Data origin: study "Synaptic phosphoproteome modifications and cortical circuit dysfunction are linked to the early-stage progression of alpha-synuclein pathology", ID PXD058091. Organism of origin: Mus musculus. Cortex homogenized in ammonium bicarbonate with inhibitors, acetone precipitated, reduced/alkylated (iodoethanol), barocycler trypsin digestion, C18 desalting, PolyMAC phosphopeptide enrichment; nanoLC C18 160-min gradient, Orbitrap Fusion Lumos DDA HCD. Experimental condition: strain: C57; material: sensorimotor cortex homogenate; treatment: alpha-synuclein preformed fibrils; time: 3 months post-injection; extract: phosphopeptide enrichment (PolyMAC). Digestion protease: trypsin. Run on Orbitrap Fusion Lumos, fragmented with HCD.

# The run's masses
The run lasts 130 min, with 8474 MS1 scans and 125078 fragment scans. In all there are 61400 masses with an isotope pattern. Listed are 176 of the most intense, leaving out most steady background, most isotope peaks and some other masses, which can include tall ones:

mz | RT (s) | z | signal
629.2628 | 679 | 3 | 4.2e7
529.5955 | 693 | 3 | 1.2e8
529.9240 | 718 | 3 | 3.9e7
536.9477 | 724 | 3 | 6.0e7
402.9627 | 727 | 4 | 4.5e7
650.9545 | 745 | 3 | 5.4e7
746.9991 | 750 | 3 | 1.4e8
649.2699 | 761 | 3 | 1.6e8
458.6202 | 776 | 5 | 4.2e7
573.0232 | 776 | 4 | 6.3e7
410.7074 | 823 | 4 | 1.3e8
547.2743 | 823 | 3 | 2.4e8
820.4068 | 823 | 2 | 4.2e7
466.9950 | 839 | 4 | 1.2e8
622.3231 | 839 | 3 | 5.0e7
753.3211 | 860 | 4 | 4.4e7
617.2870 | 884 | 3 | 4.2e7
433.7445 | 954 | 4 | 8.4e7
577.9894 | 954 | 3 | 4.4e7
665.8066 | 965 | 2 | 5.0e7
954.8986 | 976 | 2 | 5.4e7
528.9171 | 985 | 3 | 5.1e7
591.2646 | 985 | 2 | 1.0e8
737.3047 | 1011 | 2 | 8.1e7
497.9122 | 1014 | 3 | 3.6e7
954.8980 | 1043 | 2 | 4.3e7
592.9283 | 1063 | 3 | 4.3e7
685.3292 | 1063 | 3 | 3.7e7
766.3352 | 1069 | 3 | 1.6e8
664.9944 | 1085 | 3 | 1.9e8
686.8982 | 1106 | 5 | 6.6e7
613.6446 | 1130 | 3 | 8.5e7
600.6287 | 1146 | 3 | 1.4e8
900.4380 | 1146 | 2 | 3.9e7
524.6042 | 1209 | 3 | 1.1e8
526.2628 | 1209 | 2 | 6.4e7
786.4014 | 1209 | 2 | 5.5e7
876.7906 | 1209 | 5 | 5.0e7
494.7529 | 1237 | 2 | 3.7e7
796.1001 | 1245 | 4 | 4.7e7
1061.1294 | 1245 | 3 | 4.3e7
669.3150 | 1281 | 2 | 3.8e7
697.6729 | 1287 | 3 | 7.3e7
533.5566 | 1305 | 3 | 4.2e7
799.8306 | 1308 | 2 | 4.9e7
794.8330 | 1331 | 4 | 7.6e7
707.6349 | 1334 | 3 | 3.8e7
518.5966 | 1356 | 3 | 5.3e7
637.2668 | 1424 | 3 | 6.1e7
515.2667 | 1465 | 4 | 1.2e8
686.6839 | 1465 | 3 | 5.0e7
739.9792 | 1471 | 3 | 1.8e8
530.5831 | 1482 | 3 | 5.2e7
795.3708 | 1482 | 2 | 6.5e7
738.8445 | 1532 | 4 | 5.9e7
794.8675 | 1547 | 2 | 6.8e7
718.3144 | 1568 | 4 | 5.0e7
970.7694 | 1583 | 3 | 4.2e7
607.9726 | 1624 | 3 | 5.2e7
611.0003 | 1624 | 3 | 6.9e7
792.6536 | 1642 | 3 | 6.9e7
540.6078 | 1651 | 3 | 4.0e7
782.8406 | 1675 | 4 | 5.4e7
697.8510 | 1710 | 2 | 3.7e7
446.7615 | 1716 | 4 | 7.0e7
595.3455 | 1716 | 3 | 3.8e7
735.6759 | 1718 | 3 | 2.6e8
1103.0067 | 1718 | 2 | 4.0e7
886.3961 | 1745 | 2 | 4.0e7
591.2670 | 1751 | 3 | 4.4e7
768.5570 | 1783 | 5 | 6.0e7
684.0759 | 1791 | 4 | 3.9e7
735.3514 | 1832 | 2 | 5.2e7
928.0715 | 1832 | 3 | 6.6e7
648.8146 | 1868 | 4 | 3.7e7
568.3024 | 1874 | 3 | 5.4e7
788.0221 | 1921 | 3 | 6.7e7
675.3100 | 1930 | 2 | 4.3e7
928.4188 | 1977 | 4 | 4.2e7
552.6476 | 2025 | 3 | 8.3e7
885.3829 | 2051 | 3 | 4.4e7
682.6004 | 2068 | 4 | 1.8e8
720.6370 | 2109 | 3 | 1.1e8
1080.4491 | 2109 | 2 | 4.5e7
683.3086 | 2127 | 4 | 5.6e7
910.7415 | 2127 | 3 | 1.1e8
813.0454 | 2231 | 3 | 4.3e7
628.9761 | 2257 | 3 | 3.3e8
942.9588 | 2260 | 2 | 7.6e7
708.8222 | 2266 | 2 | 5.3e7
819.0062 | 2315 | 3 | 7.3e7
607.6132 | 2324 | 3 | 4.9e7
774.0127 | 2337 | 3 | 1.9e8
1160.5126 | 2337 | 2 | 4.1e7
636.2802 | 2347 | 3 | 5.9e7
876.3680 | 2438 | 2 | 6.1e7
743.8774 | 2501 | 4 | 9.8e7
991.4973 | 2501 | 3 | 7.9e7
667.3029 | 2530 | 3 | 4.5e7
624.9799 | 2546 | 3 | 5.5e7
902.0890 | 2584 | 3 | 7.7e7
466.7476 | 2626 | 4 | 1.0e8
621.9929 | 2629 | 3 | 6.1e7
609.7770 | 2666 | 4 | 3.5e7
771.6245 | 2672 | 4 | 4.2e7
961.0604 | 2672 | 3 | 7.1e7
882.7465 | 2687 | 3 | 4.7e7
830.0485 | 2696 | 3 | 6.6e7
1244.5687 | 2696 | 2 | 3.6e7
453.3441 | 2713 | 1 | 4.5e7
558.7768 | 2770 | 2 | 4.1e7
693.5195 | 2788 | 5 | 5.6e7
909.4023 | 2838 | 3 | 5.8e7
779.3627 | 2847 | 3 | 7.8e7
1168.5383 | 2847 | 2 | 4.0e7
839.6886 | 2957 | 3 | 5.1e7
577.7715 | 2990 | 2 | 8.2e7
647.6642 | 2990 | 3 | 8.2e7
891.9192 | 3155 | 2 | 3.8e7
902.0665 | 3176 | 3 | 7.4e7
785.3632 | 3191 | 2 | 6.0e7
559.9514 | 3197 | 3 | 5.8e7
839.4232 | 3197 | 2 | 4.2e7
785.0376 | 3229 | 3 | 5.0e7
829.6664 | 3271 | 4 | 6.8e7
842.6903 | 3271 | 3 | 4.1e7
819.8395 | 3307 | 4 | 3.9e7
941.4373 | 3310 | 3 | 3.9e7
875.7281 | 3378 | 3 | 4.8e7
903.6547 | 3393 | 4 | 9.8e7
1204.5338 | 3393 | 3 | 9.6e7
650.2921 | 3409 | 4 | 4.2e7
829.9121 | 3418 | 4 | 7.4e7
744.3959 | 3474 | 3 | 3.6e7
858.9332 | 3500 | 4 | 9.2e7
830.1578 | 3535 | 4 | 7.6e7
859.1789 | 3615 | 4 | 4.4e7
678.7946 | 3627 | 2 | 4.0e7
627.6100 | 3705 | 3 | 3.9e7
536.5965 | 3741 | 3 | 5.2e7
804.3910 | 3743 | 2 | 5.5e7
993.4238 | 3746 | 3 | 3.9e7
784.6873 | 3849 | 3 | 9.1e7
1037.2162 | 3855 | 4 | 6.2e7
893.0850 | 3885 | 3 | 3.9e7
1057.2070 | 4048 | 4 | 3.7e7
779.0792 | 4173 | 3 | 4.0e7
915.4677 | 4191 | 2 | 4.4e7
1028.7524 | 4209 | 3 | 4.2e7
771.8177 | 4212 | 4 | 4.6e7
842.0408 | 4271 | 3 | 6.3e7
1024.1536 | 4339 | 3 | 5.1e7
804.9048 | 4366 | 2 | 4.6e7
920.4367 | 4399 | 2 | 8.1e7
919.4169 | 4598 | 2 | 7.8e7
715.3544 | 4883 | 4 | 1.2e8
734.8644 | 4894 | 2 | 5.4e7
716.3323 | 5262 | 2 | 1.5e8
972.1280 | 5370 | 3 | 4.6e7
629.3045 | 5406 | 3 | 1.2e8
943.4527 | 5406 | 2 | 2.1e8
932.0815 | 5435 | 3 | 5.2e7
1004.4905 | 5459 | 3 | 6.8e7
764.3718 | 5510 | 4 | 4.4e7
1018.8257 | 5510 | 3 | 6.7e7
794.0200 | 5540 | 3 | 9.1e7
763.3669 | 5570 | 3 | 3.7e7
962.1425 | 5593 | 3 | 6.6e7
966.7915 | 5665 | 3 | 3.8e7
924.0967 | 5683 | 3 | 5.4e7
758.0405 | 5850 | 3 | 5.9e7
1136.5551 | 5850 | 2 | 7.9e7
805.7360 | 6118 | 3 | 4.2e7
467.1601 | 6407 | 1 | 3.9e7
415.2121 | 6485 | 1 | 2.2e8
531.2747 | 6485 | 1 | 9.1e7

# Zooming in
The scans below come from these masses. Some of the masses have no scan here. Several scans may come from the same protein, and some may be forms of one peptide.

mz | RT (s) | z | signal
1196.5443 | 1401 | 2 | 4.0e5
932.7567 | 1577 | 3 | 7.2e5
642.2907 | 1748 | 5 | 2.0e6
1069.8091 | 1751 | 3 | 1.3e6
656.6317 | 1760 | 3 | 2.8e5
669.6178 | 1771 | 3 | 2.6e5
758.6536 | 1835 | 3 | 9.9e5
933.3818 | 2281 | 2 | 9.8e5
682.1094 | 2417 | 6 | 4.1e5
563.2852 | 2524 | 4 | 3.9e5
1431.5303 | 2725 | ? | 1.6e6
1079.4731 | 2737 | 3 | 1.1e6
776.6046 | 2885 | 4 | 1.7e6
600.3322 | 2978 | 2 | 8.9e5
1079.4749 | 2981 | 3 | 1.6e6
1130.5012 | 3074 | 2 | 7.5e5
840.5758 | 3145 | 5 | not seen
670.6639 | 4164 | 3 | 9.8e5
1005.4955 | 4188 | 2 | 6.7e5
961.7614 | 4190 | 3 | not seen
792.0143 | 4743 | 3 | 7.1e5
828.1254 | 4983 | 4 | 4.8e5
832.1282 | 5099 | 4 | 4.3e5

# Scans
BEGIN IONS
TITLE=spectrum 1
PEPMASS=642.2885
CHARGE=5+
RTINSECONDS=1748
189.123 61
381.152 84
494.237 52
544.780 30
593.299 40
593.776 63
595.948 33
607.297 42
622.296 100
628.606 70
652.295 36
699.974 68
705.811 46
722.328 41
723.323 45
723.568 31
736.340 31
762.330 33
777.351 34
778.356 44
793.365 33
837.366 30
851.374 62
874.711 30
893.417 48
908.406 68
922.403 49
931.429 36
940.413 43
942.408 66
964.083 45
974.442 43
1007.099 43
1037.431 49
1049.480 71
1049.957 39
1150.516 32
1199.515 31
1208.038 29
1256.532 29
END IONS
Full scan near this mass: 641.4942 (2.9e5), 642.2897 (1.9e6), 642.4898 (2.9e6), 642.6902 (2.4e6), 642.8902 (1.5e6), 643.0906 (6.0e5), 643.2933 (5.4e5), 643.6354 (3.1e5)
Ion assignments: y2 (189.123) | b3 (381.152) | b4 (494.237) | b5 (622.296) | b16 2+ (942.408) | b16 3+ (628.606) | b18 3+ (699.974) | b21 2+ (1199.515) | b22 2+ (1256.532) | b25 3+ (940.413) | b26 3+ (964.083) | b27 3+ (1007.099) | b16-H3PO4 2+ (893.417) | b21-H3PO4 2+ (1150.516)
Proposed peptides: {"DQHLQPS(ph)KDHRTSASDVDADNNHLGAEVA": "less likely, 35%", "DQHLQPSKDHRTS(ph)ASDVDADNNHLGAEVA": "less likely, 25%", "DQHLQPSKDHRT(ph)SASDVDADNNHLGAEVA": "less likely, 15%", "DQHLQPSKDHRTSAS(ph)DVDADNNHLGAEVA": "less likely, 10%"}
These differ only in where the modification sits.

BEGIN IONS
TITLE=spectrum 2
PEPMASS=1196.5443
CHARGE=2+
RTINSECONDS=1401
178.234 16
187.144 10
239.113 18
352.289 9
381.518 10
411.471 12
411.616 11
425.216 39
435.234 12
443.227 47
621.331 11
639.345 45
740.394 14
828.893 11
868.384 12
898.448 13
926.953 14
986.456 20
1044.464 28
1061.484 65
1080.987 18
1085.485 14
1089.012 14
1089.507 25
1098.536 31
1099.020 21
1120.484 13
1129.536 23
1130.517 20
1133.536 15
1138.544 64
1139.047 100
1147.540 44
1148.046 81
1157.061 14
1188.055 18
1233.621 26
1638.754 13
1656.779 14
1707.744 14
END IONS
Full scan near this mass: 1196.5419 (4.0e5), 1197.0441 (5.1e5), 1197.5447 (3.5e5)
Ion assignments: y4 (443.227) | y6 (639.345) | y7 (740.394) | y12 (1233.621) | y4-H2O (425.216) | y6-H2O (621.331) | b11-H3PO4 (1061.484) | b21-H2O 2+ (1085.485) | b22-H3PO4 2+ (1089.012) | internal TPVH (435.234) | b22-H3PO4 2+ isotope (1089.507)
Proposed peptides: {"T(ph)ISSSSERGSSPTHSATPVHTSV": "less likely, 35%", "TISSSSERGSS(ph)PTHSATPVHTSV": "less likely, 30%", "TIS(ph)SSSERGSSPTHSATPVHTSV": "less likely, 5%", "TISS(ph)SSERGSSPTHSATPVHTSV": "less likely, 5%", "other": "less likely, 25%"}
These differ only in where the modification sits.

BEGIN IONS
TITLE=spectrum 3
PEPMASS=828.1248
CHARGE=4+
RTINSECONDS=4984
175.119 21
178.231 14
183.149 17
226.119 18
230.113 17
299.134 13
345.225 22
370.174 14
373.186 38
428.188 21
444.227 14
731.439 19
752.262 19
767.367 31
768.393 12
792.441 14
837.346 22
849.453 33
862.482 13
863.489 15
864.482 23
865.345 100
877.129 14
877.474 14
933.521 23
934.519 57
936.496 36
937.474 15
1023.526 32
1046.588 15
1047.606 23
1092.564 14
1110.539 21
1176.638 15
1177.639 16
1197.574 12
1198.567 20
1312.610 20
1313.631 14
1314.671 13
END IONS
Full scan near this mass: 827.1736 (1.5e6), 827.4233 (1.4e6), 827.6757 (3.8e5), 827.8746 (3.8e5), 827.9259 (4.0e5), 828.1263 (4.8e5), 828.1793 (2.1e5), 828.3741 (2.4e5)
Ion assignments: y1 (175.119) | y3 (345.225) | y7 (792.441) | y8 (849.453) | y9 (936.496) | y10 (1023.526) | y11 (1110.539) | y12 (1197.574) | y13 (1312.610) | b6 (752.262) | b7 (865.345) | y11-H2O (1092.564) | b4-H3PO4 (428.188) | b7-H3PO4 (767.367) | a7 (837.346) | internal ATG (230.113) | internal PFQ (373.186) | internal PFQA (444.227) | y12 isotope (1198.567)
Proposed peptides: {"RSDS(ph)PEIPFQAATGSSDGLDSSSSGNSFVGLR as its M+1 isotope": "more likely than not, 75%", "RS(ph)DSPEIPFQAATGSSDGLDSSSSGNSFVGLR as its M+1 isotope": "less likely, 15%"}
These differ only in where the modification sits.

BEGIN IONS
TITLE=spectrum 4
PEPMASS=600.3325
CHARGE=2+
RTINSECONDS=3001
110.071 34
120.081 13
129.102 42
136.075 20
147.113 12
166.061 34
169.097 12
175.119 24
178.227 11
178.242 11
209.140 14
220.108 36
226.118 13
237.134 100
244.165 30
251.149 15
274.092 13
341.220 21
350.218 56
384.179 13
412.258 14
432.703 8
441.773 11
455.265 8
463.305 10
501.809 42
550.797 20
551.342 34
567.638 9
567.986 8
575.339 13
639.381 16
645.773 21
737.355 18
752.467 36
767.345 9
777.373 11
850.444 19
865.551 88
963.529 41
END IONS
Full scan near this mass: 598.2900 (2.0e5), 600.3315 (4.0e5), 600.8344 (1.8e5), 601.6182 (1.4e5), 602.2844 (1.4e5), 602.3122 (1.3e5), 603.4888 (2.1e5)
Ion assignments: y1 (147.113) | y2 (244.165) | y6 (737.355) | y7 (850.444) | y8 (963.529) | y9 2+ (550.797) | b2 (237.134) | b3 (350.218) | b4 (463.305) | y1-H2O (129.102) | y4-H3PO4 (412.258) | y6-H3PO4 (639.381) | y7-H3PO4 (752.467) | y8-H3PO4 (865.551) | y9-H3PO4 2+ (501.809) | a2 (209.140) | precursor-H3PO4 2+ (551.342) | internal HL (251.149) | internal IVQ (341.220) | immonium H (110.071)
Proposed peptides: {"VHLIVQVS(ph)PK": "almost certain, 99%"}

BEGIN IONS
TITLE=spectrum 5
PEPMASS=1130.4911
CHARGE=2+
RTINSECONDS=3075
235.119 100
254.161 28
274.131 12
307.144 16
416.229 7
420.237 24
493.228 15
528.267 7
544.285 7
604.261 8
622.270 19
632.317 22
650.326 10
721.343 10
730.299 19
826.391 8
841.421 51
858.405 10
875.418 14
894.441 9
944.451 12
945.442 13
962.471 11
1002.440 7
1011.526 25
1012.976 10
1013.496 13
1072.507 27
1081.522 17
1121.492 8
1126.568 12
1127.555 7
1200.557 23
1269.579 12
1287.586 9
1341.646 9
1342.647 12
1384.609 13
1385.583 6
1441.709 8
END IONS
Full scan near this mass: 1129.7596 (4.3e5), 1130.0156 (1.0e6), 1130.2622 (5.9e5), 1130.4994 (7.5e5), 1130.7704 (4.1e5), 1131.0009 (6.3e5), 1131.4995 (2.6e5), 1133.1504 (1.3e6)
Ion assignments: y2 (307.144) | y3 (493.228) | y4 (622.270) | y5 (721.343) | y6 (858.405) | y7 (945.442) | y8 (1002.440) | y10 (1200.557) | b2 (235.119) | y4-H2O (604.261) | y11-H3PO4 (1269.579) | y12-H3PO4 (1384.609) | y18-H3PO4 2+ (1012.976) | b8-H2O (875.418) | b9-H3PO4 (962.471) | b14-H3PO4 (1441.709) | precursor-H3PO4 2+ (1081.522) | precursor-H2O 2+ (1121.492)
Proposed peptides: {"HPSIETLDS(ph)PTGSHVEWC(cam)K": "about even, 45%", "HPS(ph)IETLDSPTGSHVEWC(cam)K": "about even, 40%", "HPSIET(ph)LDSPTGSHVEWC(cam)K": "less likely, 15%"}
These differ only in where the modification sits.

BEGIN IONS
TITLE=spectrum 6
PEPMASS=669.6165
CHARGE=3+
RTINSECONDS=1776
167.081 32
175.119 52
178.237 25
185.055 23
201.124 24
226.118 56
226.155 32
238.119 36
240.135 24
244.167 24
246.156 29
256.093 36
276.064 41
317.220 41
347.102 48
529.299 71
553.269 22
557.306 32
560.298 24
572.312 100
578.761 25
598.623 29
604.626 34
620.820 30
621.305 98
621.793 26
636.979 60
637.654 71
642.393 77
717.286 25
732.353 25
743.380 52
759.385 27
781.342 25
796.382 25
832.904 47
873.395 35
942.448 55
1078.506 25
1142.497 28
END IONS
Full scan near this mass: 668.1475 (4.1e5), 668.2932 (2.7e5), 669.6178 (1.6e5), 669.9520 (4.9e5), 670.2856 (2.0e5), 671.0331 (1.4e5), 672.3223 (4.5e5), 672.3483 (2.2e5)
Ion assignments: y3 (317.220) | y5 (529.299) | y12 2+ (717.286) | y13 2+ (781.342) | b2 (276.064) | b3 (347.102) | y10-H3PO4 (1078.506) | y13-H3PO4 2+ (732.353)
Proposed peptides: {"DC(cam)AVKPC(cam)HS(ph)DEVPDGIK": "highly likely, 90%"}

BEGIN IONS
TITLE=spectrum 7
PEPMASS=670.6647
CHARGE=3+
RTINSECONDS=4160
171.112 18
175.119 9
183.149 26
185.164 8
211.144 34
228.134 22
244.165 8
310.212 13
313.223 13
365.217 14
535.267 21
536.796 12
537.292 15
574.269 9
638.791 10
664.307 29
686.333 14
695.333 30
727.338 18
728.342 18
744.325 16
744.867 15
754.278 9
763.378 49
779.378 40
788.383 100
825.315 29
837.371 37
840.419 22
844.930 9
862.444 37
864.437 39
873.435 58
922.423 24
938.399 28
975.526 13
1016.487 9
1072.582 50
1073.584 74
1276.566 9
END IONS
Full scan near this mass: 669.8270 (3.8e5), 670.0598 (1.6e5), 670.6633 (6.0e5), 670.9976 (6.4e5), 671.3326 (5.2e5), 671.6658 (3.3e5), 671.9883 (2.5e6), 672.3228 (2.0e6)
Ion assignments: y1 (175.119) | y4 (535.267) | y5 (664.307) | y6 (763.378) | y7 (862.444) | y8 (975.526) | y9 (1072.582) | y9 2+ (536.796) | b6 (754.278) | b7 (825.315) | b8 (938.399) | b7-H3PO4 (727.338) | b8-H3PO4 (840.419) | internal PLV (310.212) | y9 2+ isotope (537.292)
Proposed peptides: {"KQDS(ph)SQAIPLVVESC(cam)IR": "about even, 60%", "KQDSS(ph)QAIPLVVESC(cam)IR": "about even, 40%"}
These differ only in where the modification sits.

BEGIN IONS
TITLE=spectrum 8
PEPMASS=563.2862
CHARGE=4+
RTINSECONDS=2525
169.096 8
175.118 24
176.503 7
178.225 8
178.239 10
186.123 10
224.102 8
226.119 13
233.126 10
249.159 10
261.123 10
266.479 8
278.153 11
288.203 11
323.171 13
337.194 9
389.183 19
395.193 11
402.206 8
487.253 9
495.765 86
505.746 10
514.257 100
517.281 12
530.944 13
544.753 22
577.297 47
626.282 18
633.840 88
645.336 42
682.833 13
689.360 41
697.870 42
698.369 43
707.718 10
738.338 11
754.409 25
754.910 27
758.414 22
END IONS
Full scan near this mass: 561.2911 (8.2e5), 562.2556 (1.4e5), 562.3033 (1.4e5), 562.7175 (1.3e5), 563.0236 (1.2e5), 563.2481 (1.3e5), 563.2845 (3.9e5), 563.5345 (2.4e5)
Ion assignments: y1 (175.118) | y2 (288.203) | y8 2+ (544.753) | y9 2+ (626.282) | y10 2+ (682.833) | b5 (517.281) | b6 (645.336) | b6 2+ (323.171) | b7 (758.414) | y8-H3PO4 2+ (495.765) | y9-H3PO4 2+ (577.297) | y10-H3PO4 2+ (633.840) | y11-H3PO4 2+ (697.870) | y11-NH3 2+ (738.338) | y12-H3PO4 2+ (754.409) | b4-NH3 2+ (169.096) | internal GK (186.123) | internal PY-CO (233.126) | internal PY (261.123) | internal PYQ (389.183) | y11-H3PO4 2+ isotope (698.369) | y12-H3PO4 2+ isotope (754.910)
Proposed peptides: {"AGKPYQLQIYPNERHS(ph)IR": "highly likely, 90%"}

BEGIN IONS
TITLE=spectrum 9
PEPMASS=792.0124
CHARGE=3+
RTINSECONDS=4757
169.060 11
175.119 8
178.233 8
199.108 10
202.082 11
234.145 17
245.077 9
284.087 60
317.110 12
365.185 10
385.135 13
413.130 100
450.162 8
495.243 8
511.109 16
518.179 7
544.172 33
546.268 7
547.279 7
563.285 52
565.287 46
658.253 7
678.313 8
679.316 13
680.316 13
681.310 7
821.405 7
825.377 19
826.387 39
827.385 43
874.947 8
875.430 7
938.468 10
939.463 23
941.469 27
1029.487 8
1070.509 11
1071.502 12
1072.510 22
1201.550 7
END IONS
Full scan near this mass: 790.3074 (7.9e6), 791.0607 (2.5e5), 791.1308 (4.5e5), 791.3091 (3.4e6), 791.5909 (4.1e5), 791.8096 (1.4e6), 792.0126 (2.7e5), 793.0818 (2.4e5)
Ion assignments: y2 (234.145) | y5 (495.243) | b2 (202.082) | b3 (317.110) | b6 (678.313)
Proposed peptides: {"NSDLFTVLSRSS(ph)S(ph)PDLSSSSK": "less likely, 20%", "NSDLFTVLSRS(ph)SS(ph)PDLSSSSK": "less likely, 15%", "NSDLFTVLS(ph)RSSS(ph)PDLSSSSK": "less likely, 15%", "NSDLFTVLSRSSS(ph)PDLS(ph)SSSK": "less likely, 5%", "other": "about even, 45%"}
These differ only in where the modification sits.

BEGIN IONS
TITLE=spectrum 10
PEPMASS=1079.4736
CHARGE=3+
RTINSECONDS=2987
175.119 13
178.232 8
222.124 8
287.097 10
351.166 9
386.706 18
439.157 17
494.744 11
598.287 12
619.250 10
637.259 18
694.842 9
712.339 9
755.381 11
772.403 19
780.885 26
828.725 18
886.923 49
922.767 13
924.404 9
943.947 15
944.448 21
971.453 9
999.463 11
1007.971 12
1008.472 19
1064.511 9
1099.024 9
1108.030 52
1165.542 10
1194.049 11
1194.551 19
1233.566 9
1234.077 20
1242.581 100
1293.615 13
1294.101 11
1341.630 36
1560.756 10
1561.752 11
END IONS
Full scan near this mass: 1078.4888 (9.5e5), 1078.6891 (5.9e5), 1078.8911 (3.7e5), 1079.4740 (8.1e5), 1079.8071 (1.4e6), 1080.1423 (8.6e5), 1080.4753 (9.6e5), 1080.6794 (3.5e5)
Ion assignments: y1 (175.119) | y6 (772.403) | y6 2+ (386.706) | y8 2+ (494.744) | y12 2+ (694.842) | y14 (1560.756) | y14 2+ (780.885) | y16 2+ (886.923) | y17 2+ (943.947) | y18 2+ (1007.971) | y19 2+ (1064.511) | y20 2+ (1108.030) | y21 2+ (1165.542) | y22 2+ (1194.049) | y23 2+ (1242.581) | y25 2+ (1341.630) | b4 (287.097) | y6-NH3 (755.381) | y8-NH3 (971.453) | y18-NH3 2+ (999.463) | y20-H2O 2+ (1099.024) | y23-H2O 2+ (1233.566) | y23-NH3 2+ (1234.077) | y17 2+ isotope (944.448) | y18 2+ isotope (1008.472) | y22 2+ isotope (1194.551) | y14 isotope (1561.752)
Proposed peptides: {"GDGGST(ph)PTPGDSLQNPDTASEALSEPESQRR": "more likely than not, 65%", "GDGGS(ph)TPTPGDSLQNPDTASEALSEPESQRR": "less likely, 30%"}
These differ only in where the modification sits.

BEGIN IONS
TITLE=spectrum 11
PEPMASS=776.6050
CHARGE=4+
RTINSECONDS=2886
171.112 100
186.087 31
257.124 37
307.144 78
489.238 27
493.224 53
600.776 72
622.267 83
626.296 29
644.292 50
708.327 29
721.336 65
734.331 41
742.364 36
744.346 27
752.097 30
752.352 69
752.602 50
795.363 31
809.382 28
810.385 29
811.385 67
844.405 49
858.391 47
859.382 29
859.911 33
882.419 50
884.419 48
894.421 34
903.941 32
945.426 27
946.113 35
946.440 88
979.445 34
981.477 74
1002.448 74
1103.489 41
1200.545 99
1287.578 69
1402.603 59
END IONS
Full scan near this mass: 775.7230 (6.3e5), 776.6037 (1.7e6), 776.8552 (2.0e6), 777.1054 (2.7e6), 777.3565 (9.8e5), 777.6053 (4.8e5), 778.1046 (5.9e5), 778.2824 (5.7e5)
Ion assignments: y2 (307.144) | y3 (493.224) | y4 (622.267) | y5 (721.336) | y6 (858.391) | y7 (945.426) | y8 (1002.448) | y9 (1103.489) | y10 (1200.545) | y10 2+ (600.776) | y11 (1287.578) | y11 2+ (644.292) | y12 (1402.603) | b2 (171.112) | b11 (981.477) | b15 2+ (744.346) | internal AGG (186.087) | internal AGGA (257.124)
Proposed peptides: {"VAGGASASSRHPS(ph)IETLDSPTGSHVEWC(cam)K": "less likely, 30%", "VAGGAS(ph)ASSRHPSIETLDSPTGSHVEWC(cam)K": "less likely, 25%", "VAGGASAS(ph)SRHPSIETLDSPTGSHVEWC(cam)K": "less likely, 20%", "VAGGASASS(ph)RHPSIETLDSPTGSHVEWC(cam)K": "less likely, 15%"}
These differ only in where the modification sits.

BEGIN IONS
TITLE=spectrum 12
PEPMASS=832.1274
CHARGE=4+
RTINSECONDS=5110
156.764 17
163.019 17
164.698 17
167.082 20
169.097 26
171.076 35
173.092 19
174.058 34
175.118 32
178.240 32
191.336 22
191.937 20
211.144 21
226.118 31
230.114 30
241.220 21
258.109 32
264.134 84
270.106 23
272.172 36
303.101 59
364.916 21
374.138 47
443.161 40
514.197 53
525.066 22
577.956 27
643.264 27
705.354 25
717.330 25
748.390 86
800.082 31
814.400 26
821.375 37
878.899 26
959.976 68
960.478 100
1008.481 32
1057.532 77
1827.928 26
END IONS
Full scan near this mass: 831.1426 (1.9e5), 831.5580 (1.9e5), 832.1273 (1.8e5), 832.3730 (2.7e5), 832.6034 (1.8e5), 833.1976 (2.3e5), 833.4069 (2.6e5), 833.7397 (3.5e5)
Ion assignments: none made
Proposed peptides: no peptide assigned

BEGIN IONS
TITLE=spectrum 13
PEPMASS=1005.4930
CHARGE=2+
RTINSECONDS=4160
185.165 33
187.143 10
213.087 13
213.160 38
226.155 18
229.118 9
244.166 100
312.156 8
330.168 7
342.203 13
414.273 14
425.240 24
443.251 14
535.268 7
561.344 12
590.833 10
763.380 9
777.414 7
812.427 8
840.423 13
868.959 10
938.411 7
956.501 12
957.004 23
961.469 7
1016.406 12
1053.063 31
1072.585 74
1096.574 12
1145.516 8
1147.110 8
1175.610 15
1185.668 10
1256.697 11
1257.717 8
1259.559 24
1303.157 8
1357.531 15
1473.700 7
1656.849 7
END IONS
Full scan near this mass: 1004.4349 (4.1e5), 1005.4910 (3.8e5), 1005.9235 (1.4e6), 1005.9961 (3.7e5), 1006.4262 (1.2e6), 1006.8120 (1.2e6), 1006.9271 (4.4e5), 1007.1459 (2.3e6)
Ion assignments: y4 (535.268) | y6 (763.380) | y9 (1072.585) | y10 (1185.668) | y11 (1256.697) | b8 (938.411) | b8-H3PO4 (840.423) | precursor-H3PO4 2+ (956.501) | precursor-H3PO4 2+ isotope (957.004)
Proposed peptides: {"KQDS(ph)SQAIPLVVESC(cam)IR": "about even, 50%", "KQDSS(ph)QAIPLVVESC(cam)IR": "about even, 40%"}
These differ only in where the modification sits.

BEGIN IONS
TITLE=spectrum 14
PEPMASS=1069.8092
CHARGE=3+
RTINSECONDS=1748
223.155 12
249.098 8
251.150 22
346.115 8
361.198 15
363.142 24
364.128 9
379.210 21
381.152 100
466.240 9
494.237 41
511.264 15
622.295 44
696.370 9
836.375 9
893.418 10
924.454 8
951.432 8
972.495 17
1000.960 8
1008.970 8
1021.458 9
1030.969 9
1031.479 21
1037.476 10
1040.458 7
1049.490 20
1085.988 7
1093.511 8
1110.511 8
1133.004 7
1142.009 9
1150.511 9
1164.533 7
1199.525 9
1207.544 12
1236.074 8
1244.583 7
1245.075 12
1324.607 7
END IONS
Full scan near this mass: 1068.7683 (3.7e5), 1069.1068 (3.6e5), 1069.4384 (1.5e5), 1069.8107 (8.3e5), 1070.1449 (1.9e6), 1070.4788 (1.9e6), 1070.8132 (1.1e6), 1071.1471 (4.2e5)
Ion assignments: y7 (696.370) | y9 (924.454) | y11 (1110.511) | y13 (1324.607) | b3 (381.152) | b4 (494.237) | b5 (622.295) | b9 (1049.490) | b21 2+ (1199.525) | y10-H2O (1021.458) | y12-H2O (1207.544) | y20-H3PO4 2+ (1030.969) | y24-H3PO4 2+ (1244.583) | b3-H2O (363.142) | b3-NH3 (364.128) | b9-H2O (1031.479) | b16-H3PO4 2+ (893.418) | b18-H2O 2+ (1040.458) | b21-H3PO4 2+ (1150.511) | a4 (466.240) | internal HL-CO (223.155) | internal HL (251.150) | internal QHL (379.210) | y24-H3PO4 2+ isotope (1245.075)
Proposed peptides: {"DQHLQPSKDHRTS(ph)ASDVDADNNHLGAEVA": "less likely, 35%", "DQHLQPSKDHRTSAS(ph)DVDADNNHLGAEVA": "less likely, 30%", "DQHLQPSKDHRT(ph)SASDVDADNNHLGAEVA": "less likely, 15%", "DQHLQPS(ph)KDHRTSASDVDADNNHLGAEVA": "less likely, 10%"}
These differ only in where the modification sits.

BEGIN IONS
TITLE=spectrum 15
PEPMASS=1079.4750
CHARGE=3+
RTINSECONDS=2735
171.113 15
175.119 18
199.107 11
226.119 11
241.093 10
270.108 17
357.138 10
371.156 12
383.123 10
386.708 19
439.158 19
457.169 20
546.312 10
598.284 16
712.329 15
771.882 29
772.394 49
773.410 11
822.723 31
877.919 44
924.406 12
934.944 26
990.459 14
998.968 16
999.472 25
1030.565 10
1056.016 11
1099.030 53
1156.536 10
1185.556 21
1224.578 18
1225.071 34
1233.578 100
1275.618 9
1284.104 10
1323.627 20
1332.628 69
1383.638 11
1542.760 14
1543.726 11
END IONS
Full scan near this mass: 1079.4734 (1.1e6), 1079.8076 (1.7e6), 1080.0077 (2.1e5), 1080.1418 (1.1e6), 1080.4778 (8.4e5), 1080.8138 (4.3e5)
Ion assignments: y1 (175.119) | y4 (546.312) | y6 (772.394) | y6 2+ (386.708) | y14-H3PO4 (1542.760) | y14-H3PO4 2+ (771.882) | y16-H3PO4 2+ (877.919) | y17-H3PO4 2+ (934.944) | y18-H3PO4 2+ (998.968) | y20-H3PO4 2+ (1099.030) | y21-H3PO4 2+ (1156.536) | y23-H3PO4 2+ (1233.578) | y24-H3PO4 2+ (1284.104) | y25-H3PO4 2+ (1332.628) | b6-H2O (457.169) | internal TP-CO (171.113) | internal TP (199.107) | internal PGD (270.108) | internal PGDS (357.138) | internal TPGD (371.156) | internal PGDSLQ (598.284) | y18-H3PO4 2+ isotope (999.472)
Proposed peptides: {"GDGGSTPTPGDSLQNPDTAS(ph)EALSEPESQRR": "about even, 40%", "GDGGSTPTPGDSLQNPDTASEALS(ph)EPESQRR": "less likely, 30%", "GDGGSTPTPGDSLQNPDT(ph)ASEALSEPESQRR": "less likely, 20%"}
These differ only in where the modification sits.

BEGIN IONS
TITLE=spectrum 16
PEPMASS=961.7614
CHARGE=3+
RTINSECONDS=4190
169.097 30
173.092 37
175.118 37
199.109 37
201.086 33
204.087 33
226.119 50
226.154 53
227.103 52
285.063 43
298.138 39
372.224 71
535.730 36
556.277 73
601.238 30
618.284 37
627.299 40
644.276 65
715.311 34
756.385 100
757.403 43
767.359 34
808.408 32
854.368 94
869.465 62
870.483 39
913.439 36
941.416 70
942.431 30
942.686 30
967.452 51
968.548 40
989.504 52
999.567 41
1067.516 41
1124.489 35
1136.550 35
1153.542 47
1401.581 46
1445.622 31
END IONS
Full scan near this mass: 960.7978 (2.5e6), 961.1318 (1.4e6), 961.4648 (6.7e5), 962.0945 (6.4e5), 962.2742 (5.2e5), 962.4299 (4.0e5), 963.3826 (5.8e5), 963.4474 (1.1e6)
Ion assignments: y3 (372.224) | y7 (854.368) | y8 (967.452) | y10 (1153.542) | b2 (201.086) | b3 (298.138) | b8 (941.416) | b9 2+ (535.730) | b12 (1401.581) | y5-H3PO4 (556.277) | y7-H3PO4 (756.385) | y8-H3PO4 (869.465) | y9-H3PO4 (968.548) | y14-H3PO4 2+ (757.403) | a2 (173.092) | internal AP (169.097) | internal PE-CO (199.109) | internal PQ (226.119) | internal PK (226.154) | internal PE (227.103) | internal PKEEC(cam) (644.276)
Proposed peptides: {"EAPKEEC(cam)PEAMEVETSVISIDS(ph)PQK": "almost certain, 98%"}

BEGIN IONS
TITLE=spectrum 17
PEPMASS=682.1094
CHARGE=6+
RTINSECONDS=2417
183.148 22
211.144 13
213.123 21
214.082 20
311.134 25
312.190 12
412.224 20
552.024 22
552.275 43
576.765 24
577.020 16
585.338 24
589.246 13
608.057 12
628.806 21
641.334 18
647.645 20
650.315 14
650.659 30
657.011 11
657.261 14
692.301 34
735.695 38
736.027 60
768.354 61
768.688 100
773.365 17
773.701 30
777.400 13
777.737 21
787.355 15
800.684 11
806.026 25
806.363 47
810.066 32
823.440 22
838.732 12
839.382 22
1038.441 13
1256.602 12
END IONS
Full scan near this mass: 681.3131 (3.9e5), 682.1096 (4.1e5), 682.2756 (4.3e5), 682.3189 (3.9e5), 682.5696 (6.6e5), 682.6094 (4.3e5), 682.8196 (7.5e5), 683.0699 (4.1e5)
Ion assignments: y9 (823.440) | y9 2+ (412.224)
Proposed peptides: {"AAEAHPQDDHVEEEC(cam)FHDC(cam)SAS(ph)FEEEQPGAHVAGSK": "less likely, 30%", "AAEAHPQDDHVEEEC(cam)FHDC(cam)S(ph)ASFEEEQPGAHVAGSK": "less likely, 30%", "other": "about even, 40%"}
These differ only in where the modification sits.

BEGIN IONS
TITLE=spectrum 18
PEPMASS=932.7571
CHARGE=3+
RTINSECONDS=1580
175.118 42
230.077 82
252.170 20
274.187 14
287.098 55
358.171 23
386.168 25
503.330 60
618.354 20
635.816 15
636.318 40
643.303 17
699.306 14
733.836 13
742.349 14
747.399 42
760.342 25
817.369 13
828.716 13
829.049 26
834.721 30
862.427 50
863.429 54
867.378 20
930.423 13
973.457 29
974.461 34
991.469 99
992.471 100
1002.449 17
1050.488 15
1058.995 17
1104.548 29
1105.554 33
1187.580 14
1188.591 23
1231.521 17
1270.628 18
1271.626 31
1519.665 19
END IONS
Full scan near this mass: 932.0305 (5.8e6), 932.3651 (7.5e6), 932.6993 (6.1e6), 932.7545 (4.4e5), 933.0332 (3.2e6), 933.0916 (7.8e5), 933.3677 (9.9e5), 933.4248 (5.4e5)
Ion assignments: y1 (175.118) | y11 (1050.488) | y18 (1519.665) | y18 2+ (760.342) | y3-NH3 (358.171)
Proposed peptides: {"KS(ph)TGQLNVNPGTPGSGGGGGGSGNTTTAER": "less likely, 25%", "KST(ph)GQLNVNPGTPGSGGGGGGSGNTTTAER": "less likely, 10%", "GGDVFGDT(ph)SFLSNHGGRSGNTHRSPR as its M+1 isotope": "less likely, 10%", "KSTGQLNVNPGT(ph)PGSGGGGGGSGNTTTAER": "less likely, 10%", "other": "about even, 45%"}

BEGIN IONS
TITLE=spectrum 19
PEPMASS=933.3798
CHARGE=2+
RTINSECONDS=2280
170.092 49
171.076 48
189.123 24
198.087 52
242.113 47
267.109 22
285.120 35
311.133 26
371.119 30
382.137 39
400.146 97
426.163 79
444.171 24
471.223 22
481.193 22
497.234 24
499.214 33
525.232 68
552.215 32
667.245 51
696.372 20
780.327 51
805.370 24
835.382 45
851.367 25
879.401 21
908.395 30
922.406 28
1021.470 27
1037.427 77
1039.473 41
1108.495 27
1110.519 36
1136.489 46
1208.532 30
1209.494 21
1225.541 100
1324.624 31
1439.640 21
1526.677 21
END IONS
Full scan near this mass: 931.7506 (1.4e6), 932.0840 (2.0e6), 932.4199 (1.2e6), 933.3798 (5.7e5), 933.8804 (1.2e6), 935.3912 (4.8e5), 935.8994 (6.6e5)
Ion assignments: y2 (189.123) | y7 (696.372) | y10 (1039.473) | y11 (1110.519) | y12 (1225.541) | y13 (1324.624) | y14 (1439.640) | y15 (1526.677) | y10-H2O (1021.470) | y12-NH3 (1208.532) | b2-H3PO4 (171.076) | b3-H3PO4 (242.113) | b5-H3PO4 (444.171) | b12-H3PO4 (1209.494)
Proposed peptides: {"TS(ph)ASDVDADNNHLGAEVA": "more likely than not, 75%", "T(ph)SASDVDADNNHLGAEVA": "less likely, 20%"}
These differ only in where the modification sits.

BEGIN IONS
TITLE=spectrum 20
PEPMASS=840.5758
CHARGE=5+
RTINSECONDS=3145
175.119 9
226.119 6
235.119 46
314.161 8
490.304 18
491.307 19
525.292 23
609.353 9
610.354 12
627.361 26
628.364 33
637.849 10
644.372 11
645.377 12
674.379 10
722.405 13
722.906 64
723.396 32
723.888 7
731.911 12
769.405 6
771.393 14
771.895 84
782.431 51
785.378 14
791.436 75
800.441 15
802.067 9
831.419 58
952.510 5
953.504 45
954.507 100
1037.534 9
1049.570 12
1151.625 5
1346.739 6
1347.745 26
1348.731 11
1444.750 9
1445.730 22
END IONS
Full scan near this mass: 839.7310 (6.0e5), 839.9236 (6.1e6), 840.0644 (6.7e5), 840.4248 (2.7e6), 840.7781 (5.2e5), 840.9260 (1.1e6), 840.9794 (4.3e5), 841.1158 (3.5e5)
Ion assignments: y1 (175.119) | y8 (952.510) | y9 (1049.570) | y9 2+ (525.292) | y11 2+ (637.849) | b7 2+ (314.161) | b9 (785.378) | y5-NH3 (644.372)
Proposed peptides: {"GSGEKPASAPVDDTESLHS(ph)QGEEEFEMPQPPHGHVLHR": "less likely, 20%", "GSGEKPASAPVDDTES(ph)LHSQGEEEFEMPQPPHGHVLHR": "less likely, 20%", "GSGEKPASAPVDDT(ph)ESLHSQGEEEFEMPQPPHGHVLHR": "less likely, 10%", "other": "about even, 50%"}
These differ only in where the modification sits.

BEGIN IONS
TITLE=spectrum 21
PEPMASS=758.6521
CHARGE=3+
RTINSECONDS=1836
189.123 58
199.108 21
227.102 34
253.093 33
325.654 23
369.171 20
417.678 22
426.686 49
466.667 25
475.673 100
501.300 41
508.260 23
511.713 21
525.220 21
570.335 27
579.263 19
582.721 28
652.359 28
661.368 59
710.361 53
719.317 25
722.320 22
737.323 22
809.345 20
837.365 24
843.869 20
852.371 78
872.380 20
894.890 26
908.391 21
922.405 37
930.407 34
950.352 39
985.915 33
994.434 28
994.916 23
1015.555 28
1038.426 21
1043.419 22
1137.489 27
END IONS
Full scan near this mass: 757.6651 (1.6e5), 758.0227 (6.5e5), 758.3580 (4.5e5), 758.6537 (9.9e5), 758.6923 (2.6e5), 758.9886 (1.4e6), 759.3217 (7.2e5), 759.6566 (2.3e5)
Ion assignments: y2 (189.123) | b2 (253.093) | b8 2+ (475.673) | b10 2+ (582.721) | b19 2+ (1043.419) | b5-H3PO4 (579.263) | b6-H3PO4 2+ (325.654) | b7-H3PO4 2+ (369.171) | b8-H3PO4 2+ (426.686) | b8-H2O 2+ (466.667) | b11-H3PO4 (1137.489) | b15-H3PO4 2+ (809.345) | b19-H3PO4 2+ (994.434)
Proposed peptides: {"DHRTS(ph)ASDVDADNNHLGAEVA": "about even, 55%", "DHRT(ph)SASDVDADNNHLGAEVA": "less likely, 25%", "DHRTSAS(ph)DVDADNNHLGAEVA": "less likely, 5%"}
These differ only in where the modification sits.

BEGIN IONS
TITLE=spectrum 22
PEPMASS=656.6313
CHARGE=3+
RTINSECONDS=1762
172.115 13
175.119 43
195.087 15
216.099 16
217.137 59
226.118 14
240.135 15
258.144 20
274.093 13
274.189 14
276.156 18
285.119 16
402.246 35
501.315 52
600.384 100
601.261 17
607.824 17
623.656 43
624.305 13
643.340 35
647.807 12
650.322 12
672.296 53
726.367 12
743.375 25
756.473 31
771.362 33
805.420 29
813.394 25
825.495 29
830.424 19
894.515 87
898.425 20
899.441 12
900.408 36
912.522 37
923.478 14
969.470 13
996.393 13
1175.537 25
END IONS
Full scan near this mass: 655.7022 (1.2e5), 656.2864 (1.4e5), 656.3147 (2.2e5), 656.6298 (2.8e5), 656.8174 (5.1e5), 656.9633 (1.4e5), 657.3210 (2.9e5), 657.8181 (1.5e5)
Ion assignments: y1 (175.119) | y7 (805.420) | y15-H3PO4 2+ (813.394) | b7-H2O (726.367) | a2 (217.137)
Proposed peptides: {"MIANSLNHDS(ph)PPHTPTR": "about even, 45%", "MIANS(ph)LNHDSPPHTPTR": "less likely, 10%", "other": "about even, 45%"}
These differ only in where the modification sits.

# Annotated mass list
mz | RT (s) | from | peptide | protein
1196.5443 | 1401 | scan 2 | T(ph)ISSSSERGSSPTHSATPVHTSV (only a guess) | Mtmr1, if the peptide is right
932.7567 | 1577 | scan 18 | KS(ph)TGQLNVNPGTPGSGGGGGGSGNTTTAER (only a guess) | Fry, if the peptide is right
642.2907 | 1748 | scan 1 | DQHLQPS(ph)KDHRTSASDVDADNNHLGAEVA (site uncertain) | Sema4a
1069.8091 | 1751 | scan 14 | DQHLQPSKDHRTS(ph)ASDVDADNNHLGAEVA (site uncertain) | Sema4a
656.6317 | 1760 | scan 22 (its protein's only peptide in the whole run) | MIANSLNHDS(ph)PPHTPTR (only a guess) | Uncharacterized protein C19orf47 homolog (Q8R3Y5), if the peptide is right (rests on one peptide)
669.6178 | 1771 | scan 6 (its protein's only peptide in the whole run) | DC(cam)AVKPC(cam)HS(ph)DEVPDGIK | Ero1a (rests on one peptide)
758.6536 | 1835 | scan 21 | DHRTS(ph)ASDVDADNNHLGAEVA (site uncertain) | Sema4a
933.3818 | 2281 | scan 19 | TS(ph)ASDVDADNNHLGAEVA (site uncertain) | Sema4a
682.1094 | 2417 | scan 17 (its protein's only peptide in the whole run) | AAEAHPQDDHVEEEC(cam)FHDC(cam)SAS(ph)FEEEQPGAHVAGSK (only a guess) | Ttc1, if the peptide is right (rests on one peptide)
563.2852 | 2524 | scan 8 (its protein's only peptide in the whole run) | AGKPYQLQIYPNERHS(ph)IR | Dpp9 (rests on one peptide)
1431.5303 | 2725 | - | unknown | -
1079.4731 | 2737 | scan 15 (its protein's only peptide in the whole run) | GDGGSTPTPGDSLQNPDTAS(ph)EALSEPESQRR (site uncertain) | Miga2 (rests on one peptide)
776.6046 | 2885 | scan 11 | VAGGASASSRHPS(ph)IETLDSPTGSHVEWC(cam)K (site uncertain) | Mtmr1
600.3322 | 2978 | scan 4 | VHLIVQVS(ph)PK | Ntm
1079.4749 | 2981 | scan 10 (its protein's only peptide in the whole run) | GDGGST(ph)PTPGDSLQNPDTASEALSEPESQRR (site uncertain) | Miga2 (rests on one peptide)
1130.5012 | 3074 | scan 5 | HPSIETLDS(ph)PTGSHVEWC(cam)K (site uncertain) | Mtmr1
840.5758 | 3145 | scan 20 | GSGEKPASAPVDDTESLHS(ph)QGEEEFEMPQPPHGHVLHR (only a guess) | Tp53bp1, if the peptide is right
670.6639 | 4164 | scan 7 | KQDS(ph)SQAIPLVVESC(cam)IR (site uncertain) | Srgap2
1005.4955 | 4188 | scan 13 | KQDS(ph)SQAIPLVVESC(cam)IR (site uncertain) | Srgap2
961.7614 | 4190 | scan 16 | EAPKEEC(cam)PEAMEVETSVISIDS(ph)PQK | Tp53bp1
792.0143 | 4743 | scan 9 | NSDLFTVLSRSS(ph)S(ph)PDLSSSSK (only a guess) | Fry, if the peptide is right
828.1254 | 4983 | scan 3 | RSDS(ph)PEIPFQAATGSSDGLDSSSSGNSFVGLR as its M+1 isotope (site uncertain) | Tp53bp1
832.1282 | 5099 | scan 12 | unknown | -

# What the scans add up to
- Scans 1, 14, 19 and 21: 3 peptides of Semaphorin-4A (Sema4a, Q62178). These scans cover residues 732-760 of its 760 residues.
- Scans 3 and 16: 2 peptides of TP53-binding protein 1 (Tp53bp1, P70399). These scans cover residues 698-722 and 1456-1487 of its 1969 residues. Scan 20 may belong here too.
- Scans 5 and 11: 2 peptides of Phosphatidylinositol-3-phosphate phosphatase MTMR1 (Mtmr1, Q9Z2C4). These scans cover residues 35-63 of its 669 residues. Scan 2 may belong here too.